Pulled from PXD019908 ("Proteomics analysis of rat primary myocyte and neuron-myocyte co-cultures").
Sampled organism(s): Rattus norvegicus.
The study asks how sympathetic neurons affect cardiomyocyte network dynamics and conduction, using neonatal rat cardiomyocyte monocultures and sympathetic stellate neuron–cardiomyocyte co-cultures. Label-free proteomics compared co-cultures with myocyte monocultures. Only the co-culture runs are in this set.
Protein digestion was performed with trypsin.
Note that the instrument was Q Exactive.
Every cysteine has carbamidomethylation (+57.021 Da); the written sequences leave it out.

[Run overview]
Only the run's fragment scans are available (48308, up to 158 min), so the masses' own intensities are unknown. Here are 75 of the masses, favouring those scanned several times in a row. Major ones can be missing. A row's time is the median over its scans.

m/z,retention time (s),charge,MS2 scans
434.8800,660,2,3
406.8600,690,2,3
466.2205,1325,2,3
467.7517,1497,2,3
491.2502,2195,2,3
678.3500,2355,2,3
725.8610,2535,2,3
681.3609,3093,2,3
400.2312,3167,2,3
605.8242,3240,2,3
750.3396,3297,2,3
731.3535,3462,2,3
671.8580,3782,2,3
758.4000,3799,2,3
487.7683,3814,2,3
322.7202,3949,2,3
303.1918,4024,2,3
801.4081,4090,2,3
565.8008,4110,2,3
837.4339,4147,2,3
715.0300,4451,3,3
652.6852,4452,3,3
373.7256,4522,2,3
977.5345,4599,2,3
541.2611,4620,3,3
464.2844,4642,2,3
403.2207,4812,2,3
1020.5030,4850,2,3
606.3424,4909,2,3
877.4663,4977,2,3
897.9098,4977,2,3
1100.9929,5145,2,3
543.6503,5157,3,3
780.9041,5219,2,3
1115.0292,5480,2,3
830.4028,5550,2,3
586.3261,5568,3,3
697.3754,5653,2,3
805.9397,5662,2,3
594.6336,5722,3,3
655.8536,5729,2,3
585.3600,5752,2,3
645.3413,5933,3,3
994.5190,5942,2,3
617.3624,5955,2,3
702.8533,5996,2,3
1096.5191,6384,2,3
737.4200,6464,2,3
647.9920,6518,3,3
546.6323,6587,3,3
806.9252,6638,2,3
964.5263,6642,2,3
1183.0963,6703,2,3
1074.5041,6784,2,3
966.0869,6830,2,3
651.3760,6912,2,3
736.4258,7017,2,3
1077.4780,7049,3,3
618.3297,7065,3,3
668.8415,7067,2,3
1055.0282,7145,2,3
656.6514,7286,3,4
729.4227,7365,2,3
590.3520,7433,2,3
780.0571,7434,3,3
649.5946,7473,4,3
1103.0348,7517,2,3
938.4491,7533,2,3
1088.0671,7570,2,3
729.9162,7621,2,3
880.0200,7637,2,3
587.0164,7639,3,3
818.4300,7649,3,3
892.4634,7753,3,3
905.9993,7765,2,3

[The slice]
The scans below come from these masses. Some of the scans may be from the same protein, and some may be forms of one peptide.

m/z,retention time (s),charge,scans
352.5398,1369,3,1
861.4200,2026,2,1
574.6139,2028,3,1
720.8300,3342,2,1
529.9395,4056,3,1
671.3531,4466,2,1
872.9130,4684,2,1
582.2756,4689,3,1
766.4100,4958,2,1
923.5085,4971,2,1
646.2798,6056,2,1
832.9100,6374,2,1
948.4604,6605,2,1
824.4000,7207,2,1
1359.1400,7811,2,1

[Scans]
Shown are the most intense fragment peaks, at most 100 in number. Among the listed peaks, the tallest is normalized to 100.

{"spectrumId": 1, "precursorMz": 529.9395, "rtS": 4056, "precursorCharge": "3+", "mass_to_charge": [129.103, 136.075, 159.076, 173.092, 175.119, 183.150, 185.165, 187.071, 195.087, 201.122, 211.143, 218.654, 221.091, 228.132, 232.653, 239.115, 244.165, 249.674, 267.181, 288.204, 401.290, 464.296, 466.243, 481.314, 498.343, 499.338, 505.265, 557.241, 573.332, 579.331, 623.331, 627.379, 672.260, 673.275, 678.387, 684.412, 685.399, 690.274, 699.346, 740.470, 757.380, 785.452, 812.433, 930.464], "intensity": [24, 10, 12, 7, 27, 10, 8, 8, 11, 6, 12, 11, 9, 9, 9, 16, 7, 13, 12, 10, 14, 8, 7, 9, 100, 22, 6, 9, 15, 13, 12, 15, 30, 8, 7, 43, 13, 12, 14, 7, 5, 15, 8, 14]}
Proposed sequence: EAMKDDITGEPLIR, confident, 99%
Protein: Adenylate kinase 2, mitochondrial (Ak2, P29410)
Peak assignments:
internal-TG	159.076
a(2)	173.092
y(1)	175.119
internal-PL-28	183.150
internal-GE	187.071
internal-PL	211.143
y(4)^2	249.674
y(2)	288.204
y(3)	401.290
y(4)-17	481.314
y(4)	498.343
b(5)-18	557.241
y(5)	627.379
b(6)-18	672.260
y(6)	684.412
b(6)	690.274
y(7)	785.452

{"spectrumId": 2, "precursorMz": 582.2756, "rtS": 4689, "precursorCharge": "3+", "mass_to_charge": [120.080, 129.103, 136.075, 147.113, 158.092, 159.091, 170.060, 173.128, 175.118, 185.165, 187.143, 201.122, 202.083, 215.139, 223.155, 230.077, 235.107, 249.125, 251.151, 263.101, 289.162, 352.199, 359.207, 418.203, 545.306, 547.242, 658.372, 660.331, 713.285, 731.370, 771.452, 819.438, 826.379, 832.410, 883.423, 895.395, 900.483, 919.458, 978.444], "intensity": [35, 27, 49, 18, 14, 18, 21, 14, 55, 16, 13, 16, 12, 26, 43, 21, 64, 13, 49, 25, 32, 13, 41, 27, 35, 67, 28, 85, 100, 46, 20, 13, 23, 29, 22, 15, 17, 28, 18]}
Proposed sequence: HITMDDLSTALEENR, confident, 99%
Protein: Branched-chain-amino-acid aminotransferase, cytosolic (Bcat1, P54690)
Peak assignments:
y(1)-17	158.092
internal-LS-28	173.128
y(1)	175.118
internal-IT-28	187.143
internal-LS	201.122
internal-IT	215.139
a(2)	223.155
b(2)	251.151
y(2)	289.162
b(3)	352.199
y(3)	418.203
y(4)	547.242
y(5)	660.331
b(6)	713.285
y(6)	731.370
b(7)	826.379
y(7)	832.410
b(8)-18	895.395
y(8)	919.458

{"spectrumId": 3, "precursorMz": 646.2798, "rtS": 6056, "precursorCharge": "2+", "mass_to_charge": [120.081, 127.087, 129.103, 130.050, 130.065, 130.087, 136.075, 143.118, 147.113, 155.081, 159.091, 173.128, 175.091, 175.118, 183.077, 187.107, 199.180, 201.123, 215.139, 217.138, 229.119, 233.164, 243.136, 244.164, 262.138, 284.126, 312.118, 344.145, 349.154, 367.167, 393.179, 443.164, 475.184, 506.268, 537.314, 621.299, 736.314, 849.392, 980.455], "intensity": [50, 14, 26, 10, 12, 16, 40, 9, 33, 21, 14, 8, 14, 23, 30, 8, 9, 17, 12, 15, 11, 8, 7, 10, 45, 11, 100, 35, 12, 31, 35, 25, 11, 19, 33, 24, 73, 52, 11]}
Proposed sequence: [Gln->pyro-Glu]-QAEMLDDLMDK, confident, 99%
Protein: Adenylate kinase 2, mitochondrial (Ak2, P29410)
Peak assignments:
y(1)-18	129.103
y(1)-17	130.087
y(1)	147.113
a(2)	155.081
b(2)	183.077
internal-LD-28	201.123
internal-LD	229.119
y(2)	262.138
a(3)	284.126
b(3)	312.118
internal-LDD	344.145
y(3)	393.179
b(4)	443.164
internal-MLDD	475.184
y(4)	506.268
y(5)	621.299
y(6)	736.314
y(7)	849.392
y(8)	980.455

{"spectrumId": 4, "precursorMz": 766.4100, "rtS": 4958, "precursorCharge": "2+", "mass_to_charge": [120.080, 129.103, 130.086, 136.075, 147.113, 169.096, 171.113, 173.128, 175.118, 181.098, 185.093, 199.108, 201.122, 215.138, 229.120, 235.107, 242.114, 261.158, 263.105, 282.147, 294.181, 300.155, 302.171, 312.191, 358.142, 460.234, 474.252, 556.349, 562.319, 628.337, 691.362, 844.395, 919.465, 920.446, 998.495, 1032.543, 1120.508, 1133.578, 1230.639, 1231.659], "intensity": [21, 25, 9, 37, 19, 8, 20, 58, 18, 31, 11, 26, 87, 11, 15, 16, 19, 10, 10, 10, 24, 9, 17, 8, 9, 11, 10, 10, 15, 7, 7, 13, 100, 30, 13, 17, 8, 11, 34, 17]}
Proposed sequence: SLTPTLPMESTLNK, probable, 90%
Protein: Calpastatin (Cast, P27321)
Peak assignments:
y(1)-18	129.103
y(1)-17	130.086
y(1)	147.113
internal-TP-28	171.113
a(2)	173.128
internal-TP-18	181.098
internal-TP	199.108
b(2)	201.122
internal-LT	215.138
y(2)	261.158
internal-TPT-18	282.147
internal-LTP-18	294.181
internal-TPT	300.155
b(3)	302.171
internal-LTP	312.191
internal-PME	358.142
y(8)^2	460.234
y(5)	562.319
y(6)	691.362
y(8)	919.465
y(9)	1032.543
y(10)	1133.578
y(11)	1230.639

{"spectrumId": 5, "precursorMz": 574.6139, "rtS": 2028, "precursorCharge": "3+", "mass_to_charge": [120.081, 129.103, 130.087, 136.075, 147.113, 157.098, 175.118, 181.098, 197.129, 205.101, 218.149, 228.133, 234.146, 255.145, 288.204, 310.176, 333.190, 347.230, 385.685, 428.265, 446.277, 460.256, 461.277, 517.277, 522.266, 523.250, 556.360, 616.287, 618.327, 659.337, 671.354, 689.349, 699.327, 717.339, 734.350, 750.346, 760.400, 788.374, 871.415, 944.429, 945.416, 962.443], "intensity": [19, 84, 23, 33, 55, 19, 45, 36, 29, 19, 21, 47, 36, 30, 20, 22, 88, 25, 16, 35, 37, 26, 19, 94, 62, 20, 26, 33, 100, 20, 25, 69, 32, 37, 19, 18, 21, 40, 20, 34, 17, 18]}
Proposed sequence: KGSDEVTASSAATGTSPR, confident, 99%
Protein: Calpastatin (Cast, P27321)
Peak assignments:
y(1)	175.118
b(3)-18	255.145
b(8)-18^2	385.685
y(4)	460.256
y(5)	517.277
b(6)	616.287
y(6)	618.327
y(7)-18	671.354
y(7)	689.349
b(7)-18	699.327
b(7)	717.339
y(8)	760.400
b(8)	788.374
b(10)-18	944.429
b(10)-17	945.416
b(10)	962.443

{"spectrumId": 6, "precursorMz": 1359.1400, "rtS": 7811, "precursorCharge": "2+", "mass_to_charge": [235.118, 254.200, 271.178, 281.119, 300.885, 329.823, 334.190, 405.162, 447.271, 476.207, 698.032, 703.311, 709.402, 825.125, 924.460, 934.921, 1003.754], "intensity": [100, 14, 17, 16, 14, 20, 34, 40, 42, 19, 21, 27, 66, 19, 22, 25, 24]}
Proposed sequence: GGDVFGDTSFLSNHGGRSGNTHRSPR at M+2, possible, 55%
Protein: Cdc42 effector protein 1 (Cdc42ep1, A1A5P0), if the peptide is right
Peak assignments:
b(5)	476.207
y(8)	924.460

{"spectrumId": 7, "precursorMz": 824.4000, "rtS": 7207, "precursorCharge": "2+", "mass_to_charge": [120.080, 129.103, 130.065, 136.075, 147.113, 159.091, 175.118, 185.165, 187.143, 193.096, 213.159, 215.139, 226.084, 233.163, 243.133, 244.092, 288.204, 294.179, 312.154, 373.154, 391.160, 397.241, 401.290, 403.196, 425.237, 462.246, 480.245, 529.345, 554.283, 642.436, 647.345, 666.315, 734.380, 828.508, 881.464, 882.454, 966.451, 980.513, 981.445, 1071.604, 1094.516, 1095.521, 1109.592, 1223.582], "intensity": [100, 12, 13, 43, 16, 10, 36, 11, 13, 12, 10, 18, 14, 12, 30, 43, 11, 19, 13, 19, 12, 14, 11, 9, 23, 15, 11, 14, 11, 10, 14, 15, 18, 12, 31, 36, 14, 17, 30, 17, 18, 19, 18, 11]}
Proposed sequence: [Gln->pyro-Glu]-QSILELGEEWGEFK, confident, 99%
Protein: Branched-chain-amino-acid aminotransferase, cytosolic (Bcat1, P54690)
Peak assignments:
Imm-F	120.080
y(1)-18	129.103
y(1)	147.113
Imm-W	159.091
y(2)	294.179
b(3)	312.154
internal-EWG	373.154
b(4)	425.237
y(4)	480.245
b(5)	554.283
y(5)	666.315
y(8)	981.445
y(9)	1094.516
y(9) 13C	1095.521
y(10)	1223.582

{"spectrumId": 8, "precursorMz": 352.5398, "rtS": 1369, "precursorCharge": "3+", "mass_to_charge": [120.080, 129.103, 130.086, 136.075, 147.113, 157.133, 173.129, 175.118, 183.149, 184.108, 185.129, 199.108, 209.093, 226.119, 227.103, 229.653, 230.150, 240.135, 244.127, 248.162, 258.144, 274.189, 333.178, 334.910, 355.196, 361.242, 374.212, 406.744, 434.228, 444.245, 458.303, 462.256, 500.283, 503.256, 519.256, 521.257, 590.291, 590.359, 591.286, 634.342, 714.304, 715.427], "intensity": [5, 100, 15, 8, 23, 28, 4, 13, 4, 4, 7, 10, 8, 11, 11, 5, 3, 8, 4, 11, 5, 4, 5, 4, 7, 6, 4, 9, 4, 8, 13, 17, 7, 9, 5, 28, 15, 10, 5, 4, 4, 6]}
Proposed sequence: DKPEKPLTK, confident, 99%
Protein: Calpastatin (Cast, P27321)
Peak assignments:
y(1)-18	129.103
y(1)-17	130.086
y(1)	147.113
b(2)-18	226.119
b(2)-17	227.103
y(4)^2	229.653
y(2)-18	230.150
b(2)	244.127
y(2)	248.162
internal-KPE	355.196
y(3)	361.242
y(7)^2	406.744
y(4)	458.303
y(6)	715.427

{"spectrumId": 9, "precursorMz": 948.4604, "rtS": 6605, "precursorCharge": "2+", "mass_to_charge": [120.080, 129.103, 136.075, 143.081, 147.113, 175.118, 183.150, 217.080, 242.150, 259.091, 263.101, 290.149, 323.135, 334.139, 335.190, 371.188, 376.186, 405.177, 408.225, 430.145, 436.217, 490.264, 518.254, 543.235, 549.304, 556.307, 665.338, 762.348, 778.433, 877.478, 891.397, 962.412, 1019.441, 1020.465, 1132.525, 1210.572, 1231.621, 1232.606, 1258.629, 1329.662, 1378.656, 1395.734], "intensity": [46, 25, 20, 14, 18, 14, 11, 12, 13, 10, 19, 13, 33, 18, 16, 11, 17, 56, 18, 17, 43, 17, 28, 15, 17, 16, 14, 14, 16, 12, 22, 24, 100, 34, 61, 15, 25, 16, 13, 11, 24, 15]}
Proposed sequence: AAFDIFVLGAED[Dehydrated]GCISTK, probable, 85%
Protein: Troponin C, slow skeletal and cardiac muscles (Tnnc1, Q4PP99)
Peak assignments:
Imm-F	120.080
y(1)-18	129.103
b(2)	143.081
y(1)	147.113
internal-LGA	242.150
internal-FD	263.101
b(3)	290.149
internal-AFD	334.139
y(3)	335.190
internal-LGAE	371.188
internal-FDI	376.186
b(4)	405.177
a(5)	490.264
b(5)	518.254
b(6)	665.338
y(7)	762.348
b(8)	877.478
y(8)	891.397
y(9)	962.412
y(10)	1019.441
y(11)	1132.525
b(12)	1231.621
y(13)	1378.656

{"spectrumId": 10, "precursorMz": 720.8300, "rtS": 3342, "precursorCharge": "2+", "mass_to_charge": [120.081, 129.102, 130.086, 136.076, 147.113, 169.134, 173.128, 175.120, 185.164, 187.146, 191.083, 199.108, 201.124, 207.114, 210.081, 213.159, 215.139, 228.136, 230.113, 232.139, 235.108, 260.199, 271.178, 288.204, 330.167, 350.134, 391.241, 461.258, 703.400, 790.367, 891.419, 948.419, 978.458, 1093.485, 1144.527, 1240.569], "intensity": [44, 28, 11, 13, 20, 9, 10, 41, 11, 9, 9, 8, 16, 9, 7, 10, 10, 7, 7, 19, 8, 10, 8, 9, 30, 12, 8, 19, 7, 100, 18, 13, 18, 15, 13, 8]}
Proposed sequence: LSFDSTPASSTDGR, confident, 99%
Protein: Cdc42 effector protein 1 (Cdc42ep1, A1A5P0)
Peak assignments:
Imm-F	120.081
a(2)	173.128
y(1)	175.120
internal-TP	199.108
b(2)	201.124
internal-SF-28	207.114
y(2)	232.139
internal-SF	235.108
internal-SFD	350.134
y(8)	790.367
y(9)	891.419
y(10)	978.458
y(11)	1093.485
y(12)	1240.569

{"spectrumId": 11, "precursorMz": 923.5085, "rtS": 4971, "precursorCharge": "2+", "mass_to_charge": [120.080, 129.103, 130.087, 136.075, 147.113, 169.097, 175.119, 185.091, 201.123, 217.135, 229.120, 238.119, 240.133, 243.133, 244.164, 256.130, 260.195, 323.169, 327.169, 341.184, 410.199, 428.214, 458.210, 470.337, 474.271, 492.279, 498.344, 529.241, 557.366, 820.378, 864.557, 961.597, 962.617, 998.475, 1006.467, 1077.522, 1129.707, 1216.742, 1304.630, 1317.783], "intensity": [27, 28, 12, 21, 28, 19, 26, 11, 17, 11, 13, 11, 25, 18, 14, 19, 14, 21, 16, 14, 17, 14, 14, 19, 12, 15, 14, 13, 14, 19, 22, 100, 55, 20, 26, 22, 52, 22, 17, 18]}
Proposed sequence: MASPAATSPAPPPISPIIK, confident, 99%
Protein: Cdc42 effector protein 1 (Cdc42ep1, A1A5P0)
Peak assignments:
y(1)-18	129.103
y(1)-17	130.087
y(1)	147.113
internal-ASP-18	238.119
internal-PAA	240.133
internal-ASP	256.130
y(2)	260.195
internal-ASPA	327.169
internal-PAAT	341.184
internal-PAATS	428.214
b(5)	458.210
y(4)	470.337
b(6)	529.241
y(5)	557.366
y(8)	864.557
y(9)	961.597
y(11)	1129.707
y(12)	1216.742
y(13)	1317.783

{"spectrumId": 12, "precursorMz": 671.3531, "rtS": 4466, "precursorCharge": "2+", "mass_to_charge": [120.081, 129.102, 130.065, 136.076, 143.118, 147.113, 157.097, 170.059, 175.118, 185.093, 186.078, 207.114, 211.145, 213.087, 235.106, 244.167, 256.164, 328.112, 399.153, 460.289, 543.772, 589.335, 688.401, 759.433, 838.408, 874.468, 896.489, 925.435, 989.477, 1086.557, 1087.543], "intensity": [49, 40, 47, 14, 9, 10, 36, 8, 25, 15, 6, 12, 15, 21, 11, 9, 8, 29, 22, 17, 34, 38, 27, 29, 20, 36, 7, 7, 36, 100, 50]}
Proposed sequence: GVVPDDAVETLAR, confident, 99%
Protein: Calpastatin (Cast, P27321)
Peak assignments:
a(2)	129.102
b(2)	157.097
y(1)	175.118
internal-PD-28	185.093
internal-PD	213.087
b(3)	256.164
internal-PDD	328.112
internal-PDDA	399.153
y(4)	460.289
y(10)^2	543.772
y(5)	589.335
y(6)	688.401
y(7)	759.433
y(8)	874.468
y(9)	989.477
y(10)	1086.557

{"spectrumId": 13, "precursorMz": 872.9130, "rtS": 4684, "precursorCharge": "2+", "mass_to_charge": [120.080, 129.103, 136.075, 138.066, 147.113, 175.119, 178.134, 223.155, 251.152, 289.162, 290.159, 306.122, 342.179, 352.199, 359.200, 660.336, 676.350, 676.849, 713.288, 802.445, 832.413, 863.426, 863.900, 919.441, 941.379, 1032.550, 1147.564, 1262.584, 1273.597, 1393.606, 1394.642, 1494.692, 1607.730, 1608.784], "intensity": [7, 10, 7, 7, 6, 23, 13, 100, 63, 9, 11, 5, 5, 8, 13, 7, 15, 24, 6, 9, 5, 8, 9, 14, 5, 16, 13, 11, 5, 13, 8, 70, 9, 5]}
Same neutral mass as scan 2, in a different charge state and at about the same time. Recurring here: that scan's b(2), b(3), b(6), y(1), y(2), y(5), y(7) and y(8).
Proposed sequence: HITMDDLSTALEENR, confident, 99%
Protein: Branched-chain-amino-acid aminotransferase, cytosolic (Bcat1, P54690)
Peak assignments:
y(1)	175.119
a(2)	223.155
b(2)	251.152
y(2)	289.162
b(3)	352.199
y(5)	660.336
b(6)	713.288
y(7)	832.413
parent-18^2	863.900
y(8)	919.441
y(9)	1032.550
y(10)	1147.564
y(11)	1262.584
y(12)	1393.606
y(13)	1494.692
y(14)	1607.730

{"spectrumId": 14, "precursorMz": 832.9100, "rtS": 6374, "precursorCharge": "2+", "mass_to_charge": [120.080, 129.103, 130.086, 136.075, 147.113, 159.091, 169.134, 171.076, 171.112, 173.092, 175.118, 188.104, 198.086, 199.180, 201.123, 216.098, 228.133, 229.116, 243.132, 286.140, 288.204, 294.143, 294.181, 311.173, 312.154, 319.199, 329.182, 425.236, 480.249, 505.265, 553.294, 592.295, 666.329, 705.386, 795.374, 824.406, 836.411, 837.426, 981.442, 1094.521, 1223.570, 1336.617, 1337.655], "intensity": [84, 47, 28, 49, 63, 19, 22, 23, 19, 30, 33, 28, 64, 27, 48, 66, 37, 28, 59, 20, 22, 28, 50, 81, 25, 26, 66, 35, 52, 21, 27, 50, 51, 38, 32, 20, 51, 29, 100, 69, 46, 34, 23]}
Compared with scan 7, this peptide measures about 17.02 Da heavier. The peaks in common include scan 7's y(1), y(2), y(4), y(5), y(8), y(9) and y(10). Moved by the same mass: scan 7's b(3) to 329.182.
Proposed sequence: QSILELGEEWGEFK, confident, 99%
Protein: Branched-chain-amino-acid aminotransferase, cytosolic (Bcat1, P54690)
Peak assignments:
Imm-F	120.080
y(1)-18	129.103
y(1)-17	130.086
y(1)	147.113
Imm-W	159.091
internal-LG	171.112
a(2)	188.104
b(2)-18	198.086
internal-SI	201.123
b(2)	216.098
y(2)	294.181
b(3)-18	311.173
b(3)-17	312.154
b(3)	329.182
b(4)-17	425.236
y(4)	480.249
b(5)-18	553.294
y(5)	666.329
y(6)	795.374
parent-17^2	824.406
y(8)	981.442
y(9)	1094.521
y(10)	1223.570
y(11)	1336.617

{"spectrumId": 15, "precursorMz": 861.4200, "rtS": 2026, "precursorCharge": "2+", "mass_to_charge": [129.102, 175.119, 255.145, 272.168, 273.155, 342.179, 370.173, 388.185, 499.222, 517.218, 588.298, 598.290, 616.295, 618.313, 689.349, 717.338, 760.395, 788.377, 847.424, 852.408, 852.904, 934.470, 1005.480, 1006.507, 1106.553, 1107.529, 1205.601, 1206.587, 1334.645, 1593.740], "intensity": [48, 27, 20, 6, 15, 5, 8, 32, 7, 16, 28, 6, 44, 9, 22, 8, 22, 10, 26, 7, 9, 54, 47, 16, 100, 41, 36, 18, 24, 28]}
The same neutral mass as scan 5, at another charge and at about the same time. The peaks in common include that scan's b(6), b(7), b(8), y(1), y(6), y(7) and y(8).
Proposed sequence: KGSDEVTASSAATGTSPR, confident, 99%
Protein: Calpastatin (Cast, P27321)
Peak assignments:
y(1)	175.119
b(3)-18	255.145
y(2)	272.168
b(3)	273.155
y(3)-17	342.179
b(4)-18	370.173
b(4)	388.185
b(5)-18	499.222
b(5)	517.218
a(6)	588.298
b(6)-18	598.290
b(6)	616.295
y(6)	618.313
y(7)	689.349
b(7)	717.338
y(8)	760.395
b(8)	788.377
y(9)	847.424
parent-18^2	852.408
parent-17^2	852.904
y(10)	934.470
y(11)	1005.480
y(12)	1106.553
y(13)	1205.601
y(14)	1334.645
y(17)	1593.740

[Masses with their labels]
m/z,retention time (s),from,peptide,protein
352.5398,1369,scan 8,DKPEKPLTK,Cast
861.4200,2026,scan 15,KGSDEVTASSAATGTSPR,Cast
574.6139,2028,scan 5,KGSDEVTASSAATGTSPR,Cast
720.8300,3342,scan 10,LSFDSTPASSTDGR,Cdc42ep1
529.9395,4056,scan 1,EAMKDDITGEPLIR,Ak2
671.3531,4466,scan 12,GVVPDDAVETLAR,Cast
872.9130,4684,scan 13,HITMDDLSTALEENR,Bcat1
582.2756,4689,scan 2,HITMDDLSTALEENR,Bcat1
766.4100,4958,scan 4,SLTPTLPMESTLNK,Cast
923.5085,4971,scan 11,MASPAATSPAPPPISPIIK,Cdc42ep1
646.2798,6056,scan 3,[Gln->pyro-Glu]-QAEMLDDLMDK,Ak2
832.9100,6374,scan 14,QSILELGEEWGEFK,Bcat1
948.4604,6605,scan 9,AAFDIFVLGAED[Dehydrated]GCISTK,Tnnc1
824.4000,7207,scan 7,[Gln->pyro-Glu]-QSILELGEEWGEFK,Bcat1
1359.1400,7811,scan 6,GGDVFGDTSFLSNHGGRSGNTHRSPR at M+2 (uncertain),"Cdc42ep1, if the peptide is right"

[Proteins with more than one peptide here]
- Scans 1 and 3: 2 peptides of Adenylate kinase 2, mitochondrial (Ak2, P29410). These scans cover residues 107-117 and 161-174 of its 239 residues.
- Scans 2, 7, 13 and 14: 2 peptides of Branched-chain-amino-acid aminotransferase, cytosolic (Bcat1, P54690). These scans cover residues 317-330 and 335-349 of its 411 residues.
- Scans 4, 5, 8, 12 and 15: 4 peptides of Calpastatin (Cast, P27321). These scans cover residues 42-59, 171-184, 432-444 and 633-641 of its 713 residues.
- Scans 10 and 11: 2 peptides of Cdc42 effector protein 1 (Cdc42ep1, A1A5P0). These scans cover residues 99-117 and 138-151 of its 388 residues. Scan 6 may belong here too.